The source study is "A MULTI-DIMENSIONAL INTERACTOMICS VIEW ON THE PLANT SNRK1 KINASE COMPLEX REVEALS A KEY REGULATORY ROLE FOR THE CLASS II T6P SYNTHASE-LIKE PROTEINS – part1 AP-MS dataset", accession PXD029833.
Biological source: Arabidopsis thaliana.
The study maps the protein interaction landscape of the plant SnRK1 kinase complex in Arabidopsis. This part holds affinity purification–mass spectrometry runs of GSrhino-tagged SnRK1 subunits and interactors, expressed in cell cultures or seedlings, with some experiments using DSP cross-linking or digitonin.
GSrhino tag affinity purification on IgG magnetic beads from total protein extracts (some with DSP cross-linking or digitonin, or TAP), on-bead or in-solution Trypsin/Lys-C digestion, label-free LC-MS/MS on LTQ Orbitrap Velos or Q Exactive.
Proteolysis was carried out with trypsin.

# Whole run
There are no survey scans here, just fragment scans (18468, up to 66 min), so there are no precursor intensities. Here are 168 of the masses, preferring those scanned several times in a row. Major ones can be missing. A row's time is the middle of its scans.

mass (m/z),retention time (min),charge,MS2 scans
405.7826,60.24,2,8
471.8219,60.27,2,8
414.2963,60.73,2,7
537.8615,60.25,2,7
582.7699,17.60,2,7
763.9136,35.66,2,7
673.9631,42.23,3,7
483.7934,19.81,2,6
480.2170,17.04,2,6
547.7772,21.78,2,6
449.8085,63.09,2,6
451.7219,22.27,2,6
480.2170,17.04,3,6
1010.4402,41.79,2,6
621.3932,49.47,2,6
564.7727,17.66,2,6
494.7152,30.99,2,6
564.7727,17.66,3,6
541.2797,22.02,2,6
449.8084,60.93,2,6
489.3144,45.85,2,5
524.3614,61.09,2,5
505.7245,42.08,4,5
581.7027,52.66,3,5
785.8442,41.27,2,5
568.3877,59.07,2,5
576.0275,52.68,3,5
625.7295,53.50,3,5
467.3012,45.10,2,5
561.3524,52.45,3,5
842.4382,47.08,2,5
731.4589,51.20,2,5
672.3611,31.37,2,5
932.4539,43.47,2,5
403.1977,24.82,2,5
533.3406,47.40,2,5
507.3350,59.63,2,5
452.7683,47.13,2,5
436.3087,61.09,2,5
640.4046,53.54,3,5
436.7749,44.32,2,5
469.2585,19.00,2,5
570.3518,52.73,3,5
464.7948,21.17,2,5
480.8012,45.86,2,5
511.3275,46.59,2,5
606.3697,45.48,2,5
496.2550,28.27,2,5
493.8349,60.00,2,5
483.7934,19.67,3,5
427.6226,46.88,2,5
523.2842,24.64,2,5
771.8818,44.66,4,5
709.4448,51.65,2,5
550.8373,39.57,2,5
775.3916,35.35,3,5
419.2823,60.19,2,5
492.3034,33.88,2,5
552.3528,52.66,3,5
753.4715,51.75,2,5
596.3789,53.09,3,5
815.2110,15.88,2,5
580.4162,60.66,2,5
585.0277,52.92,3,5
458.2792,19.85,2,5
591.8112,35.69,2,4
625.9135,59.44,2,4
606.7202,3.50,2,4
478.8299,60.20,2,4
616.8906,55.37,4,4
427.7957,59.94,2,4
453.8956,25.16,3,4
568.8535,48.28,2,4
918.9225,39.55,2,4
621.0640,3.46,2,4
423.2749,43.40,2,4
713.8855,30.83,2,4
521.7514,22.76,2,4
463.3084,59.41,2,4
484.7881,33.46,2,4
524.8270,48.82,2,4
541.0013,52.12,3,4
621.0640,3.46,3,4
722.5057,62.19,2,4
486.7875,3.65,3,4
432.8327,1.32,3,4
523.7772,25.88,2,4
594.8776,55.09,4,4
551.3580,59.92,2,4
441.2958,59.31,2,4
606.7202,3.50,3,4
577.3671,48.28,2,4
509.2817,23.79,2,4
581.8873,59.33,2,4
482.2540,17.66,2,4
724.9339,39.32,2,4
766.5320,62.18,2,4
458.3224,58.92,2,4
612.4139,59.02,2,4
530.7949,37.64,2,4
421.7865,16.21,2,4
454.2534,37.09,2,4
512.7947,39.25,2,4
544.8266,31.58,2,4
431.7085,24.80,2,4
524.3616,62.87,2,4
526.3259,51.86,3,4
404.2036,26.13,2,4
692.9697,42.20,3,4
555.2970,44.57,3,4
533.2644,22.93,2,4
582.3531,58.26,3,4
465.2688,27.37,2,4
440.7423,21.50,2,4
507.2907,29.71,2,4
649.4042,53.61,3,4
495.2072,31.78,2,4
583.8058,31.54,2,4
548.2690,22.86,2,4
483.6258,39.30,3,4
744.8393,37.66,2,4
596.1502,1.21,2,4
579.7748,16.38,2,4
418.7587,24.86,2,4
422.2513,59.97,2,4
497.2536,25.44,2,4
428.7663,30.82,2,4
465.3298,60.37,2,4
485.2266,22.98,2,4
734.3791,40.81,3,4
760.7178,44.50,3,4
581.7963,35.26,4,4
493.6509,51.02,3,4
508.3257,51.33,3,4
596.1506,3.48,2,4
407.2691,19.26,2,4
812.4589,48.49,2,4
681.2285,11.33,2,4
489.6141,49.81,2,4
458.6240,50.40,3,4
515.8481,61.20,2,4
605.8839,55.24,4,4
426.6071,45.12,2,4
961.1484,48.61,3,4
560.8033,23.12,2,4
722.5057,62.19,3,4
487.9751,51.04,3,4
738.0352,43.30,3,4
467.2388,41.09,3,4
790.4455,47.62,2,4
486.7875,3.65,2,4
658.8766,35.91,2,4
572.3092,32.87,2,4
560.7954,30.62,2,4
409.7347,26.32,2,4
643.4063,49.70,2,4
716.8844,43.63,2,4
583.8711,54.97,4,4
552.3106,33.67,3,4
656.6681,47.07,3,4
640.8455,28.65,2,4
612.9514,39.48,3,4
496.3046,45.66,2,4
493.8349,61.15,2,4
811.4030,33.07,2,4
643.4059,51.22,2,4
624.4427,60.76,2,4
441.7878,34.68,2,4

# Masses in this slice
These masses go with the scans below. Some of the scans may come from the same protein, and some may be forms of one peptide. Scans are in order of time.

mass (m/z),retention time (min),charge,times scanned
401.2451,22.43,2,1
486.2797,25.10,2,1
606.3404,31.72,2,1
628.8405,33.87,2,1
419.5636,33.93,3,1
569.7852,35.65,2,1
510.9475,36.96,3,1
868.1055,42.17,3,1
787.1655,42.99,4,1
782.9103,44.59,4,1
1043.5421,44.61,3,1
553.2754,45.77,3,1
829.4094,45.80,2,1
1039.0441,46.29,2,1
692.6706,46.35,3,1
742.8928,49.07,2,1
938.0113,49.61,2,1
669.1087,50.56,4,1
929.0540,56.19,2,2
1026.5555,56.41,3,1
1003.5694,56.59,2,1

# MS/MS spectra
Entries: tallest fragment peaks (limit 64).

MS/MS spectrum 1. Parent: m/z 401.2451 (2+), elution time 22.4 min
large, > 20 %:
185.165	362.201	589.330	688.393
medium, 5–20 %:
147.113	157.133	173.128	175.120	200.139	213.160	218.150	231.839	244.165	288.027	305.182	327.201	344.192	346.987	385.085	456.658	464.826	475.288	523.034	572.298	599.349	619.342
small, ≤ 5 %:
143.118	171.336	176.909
Fragment assignments:
* 147.113 = y1
* 185.165 = a2
* 200.139 = y2-H2O
* 213.160 = b2
* 218.150 = y2
* 305.182 = y3
* 327.201 = b3
* 344.192 = y4-H2O
* 362.201 = y4
* 475.288 = y5
* 572.298 = y6-NH3
* 589.330 = y6
* 688.393 = y7
What it could be:
* IVNLGSAK	99%
From: PHD finger-like domain-containing protein 5B (At1g07170, Q0WMV8)

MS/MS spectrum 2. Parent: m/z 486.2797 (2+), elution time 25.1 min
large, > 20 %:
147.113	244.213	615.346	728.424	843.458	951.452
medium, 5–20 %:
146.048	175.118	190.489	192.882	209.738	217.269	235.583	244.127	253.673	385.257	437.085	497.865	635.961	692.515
Fragment assignments:
* 175.118 = y1
* 244.127 = b2
* 385.257 = y3
* 615.346 = y5
* 728.424 = y6
* 843.458 = y7
What it could be:
* KDLTELPR	99%
From: T1K7.10 protein (T1K7.10, Q9FZD8)

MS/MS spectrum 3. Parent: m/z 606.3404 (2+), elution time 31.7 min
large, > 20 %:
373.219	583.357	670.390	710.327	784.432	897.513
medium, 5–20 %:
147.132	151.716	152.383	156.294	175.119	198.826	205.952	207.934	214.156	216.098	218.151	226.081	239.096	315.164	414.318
Fragment assignments:
* 175.119 = y1
* 216.098 = internal SQ
* 315.164 = b3
* 373.219 = y3
* 583.357 = y5
* 670.390 = y6
* 784.432 = y7
* 897.513 = y8
What it could be:
* VSQLNSPLPTR	99%
From: Protein WVD2-like 2 (WDL2, Q9ASW8)

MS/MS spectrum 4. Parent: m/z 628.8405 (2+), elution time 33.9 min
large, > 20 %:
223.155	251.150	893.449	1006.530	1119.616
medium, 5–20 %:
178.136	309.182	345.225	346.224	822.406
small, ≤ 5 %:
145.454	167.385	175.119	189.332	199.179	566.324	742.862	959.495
Fragment assignments:
* 175.119 = y1
* 223.155 = a2
* 251.150 = b2
* 345.225 = y3
* 346.224 = b3-H2O
* 822.406 = y7
* 893.449 = y8
* 1006.530 = y9
* 1119.616 = y10
What it could be:
* HILAQYGELGR	99%
From: hypothetical protein (AT9943_LOCUS13796, A0A7G2ERR2)

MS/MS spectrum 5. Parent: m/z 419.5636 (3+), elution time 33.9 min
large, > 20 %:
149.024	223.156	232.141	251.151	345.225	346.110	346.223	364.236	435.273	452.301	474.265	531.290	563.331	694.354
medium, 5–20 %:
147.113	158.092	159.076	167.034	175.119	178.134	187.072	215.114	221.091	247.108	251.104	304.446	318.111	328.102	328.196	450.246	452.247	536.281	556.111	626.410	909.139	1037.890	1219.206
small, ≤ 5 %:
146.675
Same neutral mass as scan 4, at another charge and at about the same time. The peaks in common include scan 4's b2, y1 and y3.
Fragment assignments:
* 158.092 = y1-NH3
* 159.076 = internal GE-CO
* 175.119 = y1
* 187.072 = internal GE
* 215.114 = y2-NH3
* 221.091 = internal YG
* 223.156 = a2
* 232.141 = y2
* 251.151 = b2
* 328.196 = y3-NH3
* 345.225 = y3
* 346.223 = b3-H2O
* 364.236 = b3
* 435.273 = b4
* 474.265 = y4
* 531.290 = y5
* 563.331 = b5
* 694.354 = y6
What it could be:
* HILAQYGELGR	99%
From: hypothetical protein (AT9943_LOCUS13796, A0A7G2ERR2)

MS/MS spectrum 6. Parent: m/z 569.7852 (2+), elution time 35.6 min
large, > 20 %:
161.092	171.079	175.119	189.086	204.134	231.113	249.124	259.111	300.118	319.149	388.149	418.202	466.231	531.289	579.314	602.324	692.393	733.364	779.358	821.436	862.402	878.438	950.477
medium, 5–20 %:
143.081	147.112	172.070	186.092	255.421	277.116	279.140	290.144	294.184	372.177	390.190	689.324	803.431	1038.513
Fragment assignments:
* 147.112 = y1
* 161.092 = a2
* 171.079 = b2-H2O
* 189.086 = b2
* 204.134 = y2
* 300.118 = b3-H2O
* 372.177 = internal EEL
* 466.231 = y4
* 579.314 = y5
* 692.393 = y6
* 803.431 = y7-H2O
* 821.436 = y7
* 950.477 = y8
What it could be:
* TSEELIFDGK	99%
From: Putative ribosomal large subunit pseudouridine synthase SVR1, chloroplastic (SVR1, Q8L960)

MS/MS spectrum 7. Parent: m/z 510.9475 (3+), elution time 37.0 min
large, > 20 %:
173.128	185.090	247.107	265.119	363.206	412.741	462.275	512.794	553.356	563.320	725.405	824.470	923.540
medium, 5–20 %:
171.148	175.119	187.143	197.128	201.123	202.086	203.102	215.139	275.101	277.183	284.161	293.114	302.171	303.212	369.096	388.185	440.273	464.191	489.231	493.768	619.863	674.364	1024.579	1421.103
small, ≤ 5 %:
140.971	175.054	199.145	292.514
Fragment assignments:
* 171.148 = internal VV-CO
* 173.128 = internal TV-CO
* 175.119 = y1
* 185.090 = internal TT-H2O
* 187.143 = internal IT-CO
* 197.128 = internal IT-H2O
* 199.145 = internal VV
* 201.123 = internal TV
* 203.102 = internal TT
* 215.139 = internal IT
* 265.119 = a2
* 275.101 = b2-H2O
* 277.183 = y4 2+
* 284.161 = internal TTV-H2O
* 293.114 = b2
* 302.171 = internal TTV
* 303.212 = y2
* 363.206 = y6 2+
* 388.185 = b3-H2O
* 412.741 = y7 2+
* 440.273 = y3
* 462.275 = y8 2+
* 489.231 = b4-H2O
* 512.794 = y9 2+
* 553.356 = y4
* 563.320 = y10 2+
* 619.863 = y11 2+
* 725.405 = y6
* 824.470 = y7
* 923.540 = y8
* 1024.579 = y9
What it could be:
* EYITTVVGDIHKR	99%
From: Putative ribosomal large subunit pseudouridine synthase SVR1, chloroplastic (SVR1, Q8L960)

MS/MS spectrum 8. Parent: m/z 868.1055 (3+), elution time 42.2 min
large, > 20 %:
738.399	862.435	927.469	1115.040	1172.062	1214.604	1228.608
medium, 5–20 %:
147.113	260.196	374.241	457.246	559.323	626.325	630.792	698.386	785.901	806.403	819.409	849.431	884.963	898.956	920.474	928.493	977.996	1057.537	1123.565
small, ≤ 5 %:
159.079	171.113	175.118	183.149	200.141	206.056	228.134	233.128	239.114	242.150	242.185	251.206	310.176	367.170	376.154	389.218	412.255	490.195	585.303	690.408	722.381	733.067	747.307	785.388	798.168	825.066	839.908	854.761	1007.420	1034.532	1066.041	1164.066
Fragment assignments:
* 147.113 = y1
* 200.141 = internal VQ-CO
* 228.134 = internal VQ
* 242.185 = y2-H2O
* 260.196 = y2
* 374.241 = y3
* 490.195 = internal PYDN
* 630.792 = b11 2+
* 738.399 = y20 3+
* 747.307 = b7
* 785.388 = b14 2+
* 806.403 = y7
* 849.431 = b15 2+
* 862.435 = prec-NH3 3+
* 898.956 = b16 2+
* 927.469 = b17 2+
* 928.493 = y16 2+
* 1007.420 = b9
* 1057.537 = b19 2+
* 1115.040 = b20 2+
* 1172.062 = b21 2+
* 1228.608 = b22 2+
What it could be:
* [-17.0265]-QYDGSGRPYPRPLVQVGPYDNLK	99%
From: Sucrose nonfermenting 4-like protein (SNF4, Q944A6)

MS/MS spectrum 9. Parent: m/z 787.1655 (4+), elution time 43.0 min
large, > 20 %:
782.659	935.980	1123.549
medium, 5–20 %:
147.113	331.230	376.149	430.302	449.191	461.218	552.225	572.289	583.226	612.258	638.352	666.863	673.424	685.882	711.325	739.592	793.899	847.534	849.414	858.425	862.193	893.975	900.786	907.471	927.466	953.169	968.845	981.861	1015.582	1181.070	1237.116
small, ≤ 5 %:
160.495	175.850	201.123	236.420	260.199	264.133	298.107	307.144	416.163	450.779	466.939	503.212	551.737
Fragment assignments:
* 147.113 = y1
* 260.199 = y2
* 264.133 = a2
* 331.230 = y3
* 376.149 = internal PYD
* 430.302 = y4
* 450.779 = y8 2+
* 572.289 = b15 3+
* 638.352 = y11 2+
* 666.863 = y12 2+
* 673.424 = y6
* 782.659 = prec-H2O 4+
* 793.899 = b14 2+
* 849.414 = b15-NH3 2+
* 907.471 = b16 2+
* 927.466 = b17-NH3 2+
* 935.980 = b17 2+
* 1015.582 = y9
* 1123.549 = b20 2+
* 1237.116 = b22 2+
What it could be:
* QYDGSGRPYPRPLVQVGPYDNLKDVALK	90%
From: Sucrose nonfermenting 4-like protein (SNF4, Q944A6)

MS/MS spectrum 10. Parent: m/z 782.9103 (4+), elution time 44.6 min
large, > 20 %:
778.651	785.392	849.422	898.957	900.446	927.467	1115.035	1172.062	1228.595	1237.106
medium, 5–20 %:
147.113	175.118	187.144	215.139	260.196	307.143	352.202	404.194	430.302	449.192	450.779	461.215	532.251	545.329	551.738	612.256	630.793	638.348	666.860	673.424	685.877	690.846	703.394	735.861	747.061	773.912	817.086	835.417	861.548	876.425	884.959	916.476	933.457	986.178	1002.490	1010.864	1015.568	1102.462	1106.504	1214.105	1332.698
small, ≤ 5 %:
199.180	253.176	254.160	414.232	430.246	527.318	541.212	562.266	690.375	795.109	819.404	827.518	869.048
Relative to scan 9, the neutral mass is about 17.02 Da lighter. Recurring here: scan 9's y1, y2, y4, y6, y8 2+, y9, y11 2+ and y12 2+. Moved by the same mass, divided by the ion's charge: that scan's b14 2+ to 785.392, b16 2+ to 898.957, b17 2+ to 927.467, b20 2+ to 1115.035, b22 2+ to 1228.595.
Fragment assignments:
* 147.113 = y1
* 254.160 = internal RP
* 260.196 = y2
* 414.232 = internal KDVA
* 430.302 = y4
* 450.779 = y8 2+
* 527.318 = y5-H2O
* 545.329 = y5
* 630.793 = b11 2+
* 638.348 = y11 2+
* 666.860 = y12 2+
* 673.424 = y6
* 735.861 = b13 2+
* 778.651 = prec-NH3 4+
* 785.392 = b14 2+
* 819.404 = b22 3+
* 849.422 = b15 2+
* 898.957 = b16 2+
* 900.446 = b24 3+
* 927.467 = b17 2+
* 933.457 = b25 3+
* 1015.568 = y9
* 1115.035 = b20 2+
* 1172.062 = b21 2+
* 1228.595 = b22 2+
What it could be:
* [-17.0265]-QYDGSGRPYPRPLVQVGPYDNLKDVALK	99%
From: Sucrose nonfermenting 4-like protein (SNF4, Q944A6)

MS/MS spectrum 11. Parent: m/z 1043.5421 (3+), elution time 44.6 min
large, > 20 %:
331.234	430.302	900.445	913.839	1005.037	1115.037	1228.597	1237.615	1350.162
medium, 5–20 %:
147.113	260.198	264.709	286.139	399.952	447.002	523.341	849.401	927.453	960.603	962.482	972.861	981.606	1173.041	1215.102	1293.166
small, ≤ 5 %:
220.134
Same neutral mass as scan 10, in a different charge state and at about the same time. The peaks in common include that scan's b17 2+, b20 2+, b22 2+, y1, y2 and y4.
Fragment assignments:
* 147.113 = y1
* 260.198 = y2
* 286.139 = internal DVA
* 331.234 = y3
* 430.302 = y4
* 913.839 = y25 3+
* 927.453 = b17 2+
* 1115.037 = b20 2+
* 1228.597 = b22 2+
* 1350.162 = b24 2+
What it could be:
* [-17.0265]-QYDGSGRPYPRPLVQVGPYDNLKDVALK	90%
From: Sucrose nonfermenting 4-like protein (SNF4, Q944A6)

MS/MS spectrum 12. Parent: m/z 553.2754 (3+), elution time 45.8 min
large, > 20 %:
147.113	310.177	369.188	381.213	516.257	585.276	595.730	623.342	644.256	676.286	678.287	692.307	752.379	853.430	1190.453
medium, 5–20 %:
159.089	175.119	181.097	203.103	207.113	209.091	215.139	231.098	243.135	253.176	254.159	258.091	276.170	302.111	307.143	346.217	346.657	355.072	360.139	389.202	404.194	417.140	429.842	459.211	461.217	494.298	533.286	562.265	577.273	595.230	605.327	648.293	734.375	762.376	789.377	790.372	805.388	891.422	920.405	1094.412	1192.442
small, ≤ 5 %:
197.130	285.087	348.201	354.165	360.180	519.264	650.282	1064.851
Fragment assignments:
* 147.113 = y1
* 159.089 = immonium W
* 276.170 = b2
* 310.177 = y2
* 346.657 = b5 2+
* 360.139 = internal TEE
* 381.213 = y3
* 417.140 = internal WDD
* 459.211 = internal DLTE
* 494.298 = y4
* 577.273 = b4
* 605.327 = y5-H2O
* 623.342 = y5
* 692.307 = b5
* 734.375 = y6-H2O
* 752.379 = y6
* 805.388 = b6
* 853.430 = y7
What it could be:
* FKWDDLTEEIAYK	99%
From: hypothetical protein (AT9943_LOCUS13796, A0A7G2ERR2)

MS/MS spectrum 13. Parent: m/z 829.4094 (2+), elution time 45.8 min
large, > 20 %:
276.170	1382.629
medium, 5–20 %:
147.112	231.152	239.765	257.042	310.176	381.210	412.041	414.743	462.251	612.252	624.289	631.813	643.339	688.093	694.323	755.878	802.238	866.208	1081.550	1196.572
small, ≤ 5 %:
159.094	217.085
The same neutral mass as scan 12, in a different charge state and at about the same time. Shared peaks include that scan's b2, y1, y2 and y3.
Fragment assignments:
* 147.112 = y1
* 159.094 = immonium W
* 276.170 = b2
* 310.176 = y2
* 381.210 = y3
* 462.251 = b3
* 755.878 = y12 2+
* 1081.550 = y9
* 1196.572 = y10
* 1382.629 = y11
What it could be:
* FKWDDLTEEIAYK	99%
From: hypothetical protein (AT9943_LOCUS13796, A0A7G2ERR2)

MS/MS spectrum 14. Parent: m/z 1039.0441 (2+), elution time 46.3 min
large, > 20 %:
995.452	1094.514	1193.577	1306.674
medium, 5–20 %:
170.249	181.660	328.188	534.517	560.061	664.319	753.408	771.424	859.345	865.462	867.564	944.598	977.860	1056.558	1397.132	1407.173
Fragment assignments:
* 328.188 = b3
* 753.408 = b8-H2O
* 771.424 = b8
* 995.452 = y9
* 1094.514 = y10
* 1193.577 = y11
* 1306.674 = y12
What it could be:
* LDVATTGLIVVTNDGDFAQK	90%
From: Putative ribosomal large subunit pseudouridine synthase SVR1, chloroplastic (SVR1, Q8L960)

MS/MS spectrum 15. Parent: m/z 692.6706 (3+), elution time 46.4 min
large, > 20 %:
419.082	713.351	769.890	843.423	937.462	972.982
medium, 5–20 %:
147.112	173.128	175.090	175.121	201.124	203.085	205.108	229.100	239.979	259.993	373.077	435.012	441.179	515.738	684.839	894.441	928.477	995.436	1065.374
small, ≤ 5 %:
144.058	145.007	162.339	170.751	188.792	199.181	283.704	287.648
Fragment assignments:
* 173.128 = internal SI-CO
* 175.090 = a2
* 175.121 = y1
* 201.124 = internal SI
* 203.085 = b2
* 684.839 = y11 2+
* 713.351 = y12 2+
* 769.890 = y13 2+
* 843.423 = y14 2+
* 937.462 = y16 2+
* 972.982 = y17 2+
What it could be:
* MASTFIGNSTSIQEMFRR	90%
From: Tubulin beta-4 chain (TUBB4, P24636) (or a close relative)

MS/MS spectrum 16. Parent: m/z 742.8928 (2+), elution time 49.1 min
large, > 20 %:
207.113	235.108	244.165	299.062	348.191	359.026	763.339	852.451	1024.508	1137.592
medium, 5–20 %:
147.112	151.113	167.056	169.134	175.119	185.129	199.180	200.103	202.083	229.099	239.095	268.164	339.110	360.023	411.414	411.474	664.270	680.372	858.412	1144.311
Fragment assignments:
* 147.112 = y1
* 185.129 = internal AL
* 207.113 = a2
* 235.108 = b2
* 244.165 = y2
* 348.191 = b3
* 852.451 = y7
* 1024.508 = y9
* 1137.592 = y10
What it could be:
* YALLGDFNFTVPK	99%
From: Methyl-CpG-binding domain-containing protein 1 (MBD1, Q5XEN5)

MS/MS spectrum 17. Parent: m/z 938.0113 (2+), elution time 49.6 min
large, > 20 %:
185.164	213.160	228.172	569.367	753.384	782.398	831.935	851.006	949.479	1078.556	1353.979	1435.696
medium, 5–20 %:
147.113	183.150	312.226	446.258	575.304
Fragment assignments:
* 147.113 = y1
* 185.164 = a2
* 213.160 = b2
* 228.172 = y2-H2O
* 312.226 = b3
* 446.258 = y4
* 569.367 = b5
* 575.304 = y5
* 782.398 = y13 2+
* 831.935 = y14 2+
* 1435.696 = y12
What it could be:
* VIVKEEVENFLEEAVK	99%
From: Mediator-associated protein 3 (At5g42060, Q9FHX8)

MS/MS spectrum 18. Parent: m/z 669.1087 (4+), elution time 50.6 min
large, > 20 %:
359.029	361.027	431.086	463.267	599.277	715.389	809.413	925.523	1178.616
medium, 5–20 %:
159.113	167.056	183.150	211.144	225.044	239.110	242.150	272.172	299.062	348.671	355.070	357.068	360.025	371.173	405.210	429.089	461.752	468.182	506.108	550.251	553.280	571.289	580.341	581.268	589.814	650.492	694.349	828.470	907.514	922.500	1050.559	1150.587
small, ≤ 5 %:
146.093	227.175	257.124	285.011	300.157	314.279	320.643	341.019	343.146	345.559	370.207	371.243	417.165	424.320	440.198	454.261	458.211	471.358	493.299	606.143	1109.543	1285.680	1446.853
Fragment assignments:
* 183.150 = internal LP-CO
* 211.144 = internal LP
* 227.175 = internal IL
* 242.150 = internal LQ
* 257.124 = internal QQ
* 272.172 = y2
* 348.671 = b7 2+
* 370.207 = internal LQQ
* 371.173 = internal PIC[+57.0215]
* 371.243 = y3
* 405.210 = b8 2+
* 454.261 = y8-H2O 2+
* 461.752 = b9 2+
* 463.267 = y8 2+
* 468.182 = b5-H2O
* 571.289 = internal PIC[+57.0215]SI
* 581.268 = b6-H2O
* 589.814 = b11 2+
* 599.277 = b6
* 715.389 = y6
* 809.413 = b8
* 828.470 = y7
* 907.514 = y8-H2O
* 922.500 = b9
* 925.523 = y8
* 1050.559 = b10
* 1178.616 = b11
* 1285.680 = y11
What it could be:
* HSSSSLPILQQPIC[+57.0215]SIPLGTWVPR	99%
From: Sucrose nonfermenting 4-like protein (SNF4, Q944A6)

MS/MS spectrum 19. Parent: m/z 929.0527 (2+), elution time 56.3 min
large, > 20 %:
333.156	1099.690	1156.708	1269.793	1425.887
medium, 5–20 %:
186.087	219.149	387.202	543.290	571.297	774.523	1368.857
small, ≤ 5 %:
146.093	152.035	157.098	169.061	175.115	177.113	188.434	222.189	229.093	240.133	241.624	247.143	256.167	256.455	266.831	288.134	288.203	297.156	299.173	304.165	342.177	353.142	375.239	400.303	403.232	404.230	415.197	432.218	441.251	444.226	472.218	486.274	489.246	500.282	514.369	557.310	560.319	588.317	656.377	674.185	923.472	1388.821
Fragment assignments:
* 157.098 = internal VG
* 169.061 = b2-NH3
* 186.087 = b2
* 219.149 = internal FV-CO
* 247.143 = internal FV
* 256.167 = internal VGV
* 288.203 = y2
* 304.165 = internal FVG
* 333.156 = b3
* 403.232 = internal FVGV
* 415.197 = b4-NH3
* 472.218 = b5-NH3
* 489.246 = b5
* 514.369 = y4
* 560.319 = a6
* 588.317 = b6
* 774.523 = y6
* 1099.690 = y9
* 1156.708 = y10
* 1269.793 = y11
* 1368.857 = y12
* 1425.887 = y13
What it could be:
* GQFVGVLGPLDFILILR	99%
From: Sucrose nonfermenting 4-like protein (SNF4, Q944A6)

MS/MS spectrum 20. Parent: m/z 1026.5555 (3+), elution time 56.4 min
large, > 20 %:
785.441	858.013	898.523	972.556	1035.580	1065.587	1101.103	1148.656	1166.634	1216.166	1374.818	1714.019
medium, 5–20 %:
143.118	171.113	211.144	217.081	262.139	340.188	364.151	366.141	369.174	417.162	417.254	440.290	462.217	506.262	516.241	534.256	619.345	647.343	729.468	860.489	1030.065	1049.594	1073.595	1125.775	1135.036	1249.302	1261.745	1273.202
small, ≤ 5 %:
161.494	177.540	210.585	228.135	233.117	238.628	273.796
Fragment assignments:
* 143.118 = a2
* 171.113 = b2
* 211.144 = internal PL
* 217.081 = internal SE
* 262.139 = y2
* 340.188 = internal EPL
* 364.151 = internal SEF
* 369.174 = b4-H2O
* 417.162 = internal ADTE
* 462.217 = y4
* 506.262 = a5
* 516.241 = b5-H2O
* 534.256 = b5
* 619.345 = a6
* 647.343 = b6
* 785.441 = y7
* 898.523 = y8
* 972.556 = y17 2+
* 1030.065 = y18 2+
* 1035.580 = y9
* 1065.587 = y19 2+
* 1101.103 = y20 2+
* 1148.656 = y10
* 1166.634 = y21 2+
* 1216.166 = y22 2+
* 1261.745 = y11
* 1374.818 = y12
* 1714.019 = y15
What it could be:
* GISEFIVMAADTEPLEILLHLPLLAEDK	99%
From: a variant or close relative of Ribosomal protein L7Ae/L30e/S12e/Gadd45 family protein (At5g20160, F4K455)

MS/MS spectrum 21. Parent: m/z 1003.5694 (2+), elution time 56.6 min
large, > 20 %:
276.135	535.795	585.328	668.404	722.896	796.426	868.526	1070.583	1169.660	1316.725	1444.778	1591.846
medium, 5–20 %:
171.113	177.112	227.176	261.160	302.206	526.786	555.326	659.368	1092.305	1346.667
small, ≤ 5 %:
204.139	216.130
Fragment assignments:
* 171.113 = y2-H2O
* 227.176 = internal II
* 261.160 = internal FL
* 276.135 = internal FQ
* 302.206 = y3
* 526.786 = b10-H2O 2+
* 535.795 = b10 2+
* 555.326 = b5
* 585.328 = b11 2+
* 668.404 = b6
* 722.896 = b13 2+
* 796.426 = b14 2+
* 868.526 = b8
* 1070.583 = b10
* 1169.660 = b11
* 1316.725 = b12
* 1444.778 = b13
* 1591.846 = b14
What it could be:
* RVEGIISLSDVFQFLLGL	99%
From: Sucrose nonfermenting 4-like protein (SNF4, Q944A6)

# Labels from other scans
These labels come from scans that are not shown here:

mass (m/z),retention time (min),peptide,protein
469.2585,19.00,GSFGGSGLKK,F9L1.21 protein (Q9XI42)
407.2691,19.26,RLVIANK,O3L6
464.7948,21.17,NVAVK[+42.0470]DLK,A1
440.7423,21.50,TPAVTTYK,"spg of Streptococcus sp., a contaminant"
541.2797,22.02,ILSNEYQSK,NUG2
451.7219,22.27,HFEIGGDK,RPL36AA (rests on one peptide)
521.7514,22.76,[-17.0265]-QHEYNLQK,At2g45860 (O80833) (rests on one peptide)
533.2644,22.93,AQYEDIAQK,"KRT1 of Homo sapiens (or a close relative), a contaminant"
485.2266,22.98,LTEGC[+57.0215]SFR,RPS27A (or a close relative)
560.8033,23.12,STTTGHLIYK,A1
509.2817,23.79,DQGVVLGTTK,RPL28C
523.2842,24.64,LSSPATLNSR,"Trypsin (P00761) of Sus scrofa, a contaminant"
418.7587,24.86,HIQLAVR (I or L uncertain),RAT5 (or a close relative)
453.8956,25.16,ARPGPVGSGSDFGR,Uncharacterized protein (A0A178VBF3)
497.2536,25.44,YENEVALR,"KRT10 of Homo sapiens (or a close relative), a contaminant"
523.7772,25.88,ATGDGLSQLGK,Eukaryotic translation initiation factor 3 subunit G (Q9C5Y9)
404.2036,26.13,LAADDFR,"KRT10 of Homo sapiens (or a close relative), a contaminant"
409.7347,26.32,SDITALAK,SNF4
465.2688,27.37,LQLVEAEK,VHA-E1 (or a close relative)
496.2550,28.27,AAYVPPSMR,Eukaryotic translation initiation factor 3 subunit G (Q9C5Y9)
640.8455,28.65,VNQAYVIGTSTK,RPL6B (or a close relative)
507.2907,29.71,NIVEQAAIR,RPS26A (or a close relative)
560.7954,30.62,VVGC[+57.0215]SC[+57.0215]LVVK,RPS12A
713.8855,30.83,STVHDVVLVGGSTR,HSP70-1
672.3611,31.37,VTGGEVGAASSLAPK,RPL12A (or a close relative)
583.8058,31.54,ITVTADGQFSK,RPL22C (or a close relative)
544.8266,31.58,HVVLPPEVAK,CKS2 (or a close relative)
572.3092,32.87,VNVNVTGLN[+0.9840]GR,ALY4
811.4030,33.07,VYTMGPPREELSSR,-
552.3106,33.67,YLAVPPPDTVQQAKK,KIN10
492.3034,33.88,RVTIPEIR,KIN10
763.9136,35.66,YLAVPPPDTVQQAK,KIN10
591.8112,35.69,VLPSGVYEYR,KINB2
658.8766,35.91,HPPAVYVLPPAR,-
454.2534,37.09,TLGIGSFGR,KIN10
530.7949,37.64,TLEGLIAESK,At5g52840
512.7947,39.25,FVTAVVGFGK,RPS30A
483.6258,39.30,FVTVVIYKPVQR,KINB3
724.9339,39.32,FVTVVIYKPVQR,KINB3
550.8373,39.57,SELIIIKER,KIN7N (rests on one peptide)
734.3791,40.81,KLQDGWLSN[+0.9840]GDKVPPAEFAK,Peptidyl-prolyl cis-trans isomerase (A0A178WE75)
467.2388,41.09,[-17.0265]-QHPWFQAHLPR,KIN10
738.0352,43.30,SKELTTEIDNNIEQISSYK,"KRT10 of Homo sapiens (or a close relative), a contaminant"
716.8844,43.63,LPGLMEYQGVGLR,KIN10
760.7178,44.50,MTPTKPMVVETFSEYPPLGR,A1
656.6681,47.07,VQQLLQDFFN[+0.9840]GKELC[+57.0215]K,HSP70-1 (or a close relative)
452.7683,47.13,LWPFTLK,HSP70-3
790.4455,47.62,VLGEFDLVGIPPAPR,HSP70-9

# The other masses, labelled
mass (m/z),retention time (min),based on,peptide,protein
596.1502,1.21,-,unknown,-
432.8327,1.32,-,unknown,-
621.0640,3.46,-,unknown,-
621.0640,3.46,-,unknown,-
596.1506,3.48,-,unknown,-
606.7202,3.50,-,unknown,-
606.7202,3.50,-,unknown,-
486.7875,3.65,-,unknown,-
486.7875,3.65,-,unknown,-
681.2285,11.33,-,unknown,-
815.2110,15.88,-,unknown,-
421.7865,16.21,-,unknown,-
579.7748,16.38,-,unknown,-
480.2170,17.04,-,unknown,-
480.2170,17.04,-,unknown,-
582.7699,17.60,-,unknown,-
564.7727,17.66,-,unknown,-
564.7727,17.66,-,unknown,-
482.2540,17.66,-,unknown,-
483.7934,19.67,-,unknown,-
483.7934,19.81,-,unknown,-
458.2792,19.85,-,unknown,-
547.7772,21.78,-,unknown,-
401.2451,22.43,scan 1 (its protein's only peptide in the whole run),IVNLGSAK,At1g07170 (rests on one peptide)
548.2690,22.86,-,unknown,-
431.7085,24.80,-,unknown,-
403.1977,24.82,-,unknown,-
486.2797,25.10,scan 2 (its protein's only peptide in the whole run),KDLTELPR,T1K7.10 (rests on one peptide)
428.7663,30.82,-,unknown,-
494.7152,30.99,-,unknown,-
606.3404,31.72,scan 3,VSQLNSPLPTR,WDL2
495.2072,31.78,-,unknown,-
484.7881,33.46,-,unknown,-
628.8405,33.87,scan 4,HILAQYGELGR,hypothetical protein (A0A7G2ERR2)
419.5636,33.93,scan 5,HILAQYGELGR,hypothetical protein (A0A7G2ERR2)
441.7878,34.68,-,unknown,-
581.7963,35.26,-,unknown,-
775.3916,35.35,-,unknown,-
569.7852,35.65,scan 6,TSEELIFDGK,SVR1
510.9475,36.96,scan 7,EYITTVVGDIHKR,SVR1
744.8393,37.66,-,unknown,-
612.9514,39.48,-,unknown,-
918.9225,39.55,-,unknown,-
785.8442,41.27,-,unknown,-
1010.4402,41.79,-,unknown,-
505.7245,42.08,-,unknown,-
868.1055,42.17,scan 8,[-17.0265]-QYDGSGRPYPRPLVQVGPYDNLK,SNF4
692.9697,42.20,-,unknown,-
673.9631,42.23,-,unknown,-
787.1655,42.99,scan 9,QYDGSGRPYPRPLVQVGPYDNLKDVALK,SNF4
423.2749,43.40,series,"likely an ethoxylated polymer, one of a series 44.026 Da apart in neutral mass",-
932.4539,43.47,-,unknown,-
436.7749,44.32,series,"likely an ethoxylated polymer, one of a series 44.026 Da apart in neutral mass",-
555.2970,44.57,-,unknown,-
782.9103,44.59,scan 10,[-17.0265]-QYDGSGRPYPRPLVQVGPYDNLKDVALK,SNF4
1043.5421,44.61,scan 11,[-17.0265]-QYDGSGRPYPRPLVQVGPYDNLKDVALK,SNF4
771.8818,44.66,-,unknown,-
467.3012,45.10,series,"likely an ethoxylated polymer, one of a series 44.026 Da apart in neutral mass",-
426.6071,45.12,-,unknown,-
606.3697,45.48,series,"likely an ethoxylated polymer, one of a series 44.026 Da apart in neutral mass",-
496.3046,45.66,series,"likely an ethoxylated polymer, one of a series 44.026 Da apart in neutral mass",-
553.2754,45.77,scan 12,FKWDDLTEEIAYK,hypothetical protein (A0A7G2ERR2)
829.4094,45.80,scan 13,FKWDDLTEEIAYK,hypothetical protein (A0A7G2ERR2)
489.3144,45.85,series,"likely an ethoxylated polymer, one of a series 44.026 Da apart in neutral mass",-
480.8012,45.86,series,"likely an ethoxylated polymer, one of a series 44.026 Da apart in neutral mass",-
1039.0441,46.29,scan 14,LDVATTGLIVVTNDGDFAQK,SVR1
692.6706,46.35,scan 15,MASTFIGNSTSIQEMFRR,TUBB4 (or a close relative)
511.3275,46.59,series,"likely an ethoxylated polymer, one of a series 44.026 Da apart in neutral mass",-
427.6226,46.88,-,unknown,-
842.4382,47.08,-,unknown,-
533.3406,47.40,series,"likely an ethoxylated polymer, one of a series 44.026 Da apart in neutral mass",-
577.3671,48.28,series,"likely an ethoxylated polymer, one of a series 44.026 Da apart in neutral mass",-
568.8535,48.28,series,"likely an ethoxylated polymer, one of a series 44.026 Da apart in neutral mass",-
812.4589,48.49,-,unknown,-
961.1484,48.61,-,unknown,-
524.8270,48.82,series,"likely an ethoxylated polymer, one of a series 44.026 Da apart in neutral mass",-
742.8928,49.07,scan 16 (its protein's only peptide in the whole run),YALLGDFNFTVPK,MBD1 (rests on one peptide)
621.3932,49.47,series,"likely an ethoxylated polymer, one of a series 44.026 Da apart in neutral mass",-
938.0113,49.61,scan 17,VIVKEEVENFLEEAVK,At5g42060
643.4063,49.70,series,"likely an ethoxylated polymer, one of a series 44.026 Da apart in neutral mass",-
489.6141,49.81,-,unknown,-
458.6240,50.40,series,"likely an ethoxylated polymer, one of a series 44.026 Da apart in neutral mass",-
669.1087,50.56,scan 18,HSSSSLPILQQPIC[+57.0215]SIPLGTWVPR,SNF4
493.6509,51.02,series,"likely an ethoxylated polymer, one of a series 44.026 Da apart in neutral mass",-
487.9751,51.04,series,"likely an ethoxylated polymer, one of a series 44.026 Da apart in neutral mass",-
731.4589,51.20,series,"likely an ethoxylated polymer, one of a series 44.026 Da apart in neutral mass",-
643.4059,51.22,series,"likely an ethoxylated polymer, one of a series 44.026 Da apart in neutral mass",-
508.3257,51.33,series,"likely an ethoxylated polymer, one of a series 44.026 Da apart in neutral mass",-
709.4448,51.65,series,"likely an ethoxylated polymer, one of a series 44.026 Da apart in neutral mass",-
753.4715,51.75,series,"likely an ethoxylated polymer, one of a series 44.026 Da apart in neutral mass",-
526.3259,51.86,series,"likely an ethoxylated polymer, one of a series 44.026 Da apart in neutral mass",-
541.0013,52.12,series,"likely an ethoxylated polymer, one of a series 44.026 Da apart in neutral mass",-
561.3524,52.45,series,"likely an ethoxylated polymer, one of a series 44.026 Da apart in neutral mass",-
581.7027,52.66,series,"likely an ethoxylated polymer, one of a series 44.026 Da apart in neutral mass",-
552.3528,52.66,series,"likely an ethoxylated polymer, one of a series 44.026 Da apart in neutral mass",-
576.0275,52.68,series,"likely an ethoxylated polymer, one of a series 44.026 Da apart in neutral mass",-
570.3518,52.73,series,"likely an ethoxylated polymer, one of a series 44.026 Da apart in neutral mass",-
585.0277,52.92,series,"likely an ethoxylated polymer, one of a series 44.026 Da apart in neutral mass",-
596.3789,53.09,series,"likely an ethoxylated polymer, one of a series 44.026 Da apart in neutral mass",-
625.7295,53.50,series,"likely an ethoxylated polymer, one of a series 44.026 Da apart in neutral mass",-
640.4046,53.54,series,"likely an ethoxylated polymer, one of a series 44.026 Da apart in neutral mass",-
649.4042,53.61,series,"likely an ethoxylated polymer, one of a series 44.026 Da apart in neutral mass",-
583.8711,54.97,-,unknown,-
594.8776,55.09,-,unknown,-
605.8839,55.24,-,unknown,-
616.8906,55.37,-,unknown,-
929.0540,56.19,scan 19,GQFVGVLGPLDFILILR,SNF4
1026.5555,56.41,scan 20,GISEFIVMAADTEPLEILLHLPLLAEDK,a variant or close relative of Ribosomal protein L7Ae/L30e/S12e/Gadd45 family protein (F4K455)
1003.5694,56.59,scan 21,RVEGIISLSDVFQFLLGL,SNF4
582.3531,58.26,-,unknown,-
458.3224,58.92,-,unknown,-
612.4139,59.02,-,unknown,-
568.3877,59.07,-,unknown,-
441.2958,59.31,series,"likely an ethoxylated polymer, one of a series 44.026 Da apart in neutral mass",-
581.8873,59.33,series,"likely an ethoxylated polymer, one of a series 44.026 Da apart in neutral mass",-
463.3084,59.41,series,"likely an ethoxylated polymer, one of a series 44.026 Da apart in neutral mass",-
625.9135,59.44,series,"likely an ethoxylated polymer, one of a series 44.026 Da apart in neutral mass",-
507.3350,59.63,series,"likely an ethoxylated polymer, one of a series 44.026 Da apart in neutral mass",-
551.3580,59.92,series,"likely an ethoxylated polymer, one of a series 44.026 Da apart in neutral mass",-
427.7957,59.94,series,"likely an ethoxylated polymer, one of a series 44.026 Da apart in neutral mass",-
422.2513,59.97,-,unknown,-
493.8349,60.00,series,"likely an ethoxylated polymer, one of a series 44.026 Da apart in neutral mass",-
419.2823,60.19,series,"likely an ethoxylated polymer, one of a series 44.026 Da apart in neutral mass",-
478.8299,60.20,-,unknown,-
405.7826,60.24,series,"likely an ethoxylated polymer, one of a series 44.026 Da apart in neutral mass",-
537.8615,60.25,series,"likely an ethoxylated polymer, one of a series 44.026 Da apart in neutral mass",-
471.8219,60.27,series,"likely an ethoxylated polymer, one of a series 44.026 Da apart in neutral mass",-
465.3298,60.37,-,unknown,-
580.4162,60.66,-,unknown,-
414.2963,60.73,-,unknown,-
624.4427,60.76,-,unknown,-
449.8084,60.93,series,"likely an ethoxylated polymer, one of a series 44.026 Da apart in neutral mass",-
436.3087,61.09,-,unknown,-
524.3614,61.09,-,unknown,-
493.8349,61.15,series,"likely an ethoxylated polymer, one of a series 44.026 Da apart in neutral mass",-
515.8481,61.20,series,"likely an ethoxylated polymer, one of a series 44.026 Da apart in neutral mass",-
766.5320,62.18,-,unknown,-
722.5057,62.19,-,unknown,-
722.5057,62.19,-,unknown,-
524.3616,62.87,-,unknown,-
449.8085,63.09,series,"likely an ethoxylated polymer, one of a series 44.026 Da apart in neutral mass",-

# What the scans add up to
- Scans 4, 5, 12 and 13: 2 peptides of hypothetical protein (AT9943_LOCUS13796, A0A7G2ERR2). These scans cover residues 167-177 and 248-260 of its 356 residues.
- Scans 6, 7 and 14: 3 peptides of Putative ribosomal large subunit pseudouridine synthase SVR1, chloroplastic (SVR1, Q8L960). These scans cover residues 176-185, 273-292 and 303-315 of its 410 residues.
- Scans 8, 9, 10, 11, 18, 19 and 21: 5 peptides of Sucrose nonfermenting 4-like protein (SNF4, Q944A6). These scans cover residues 204-220, 252-279, 322-345 and 470-487 of its 487 residues.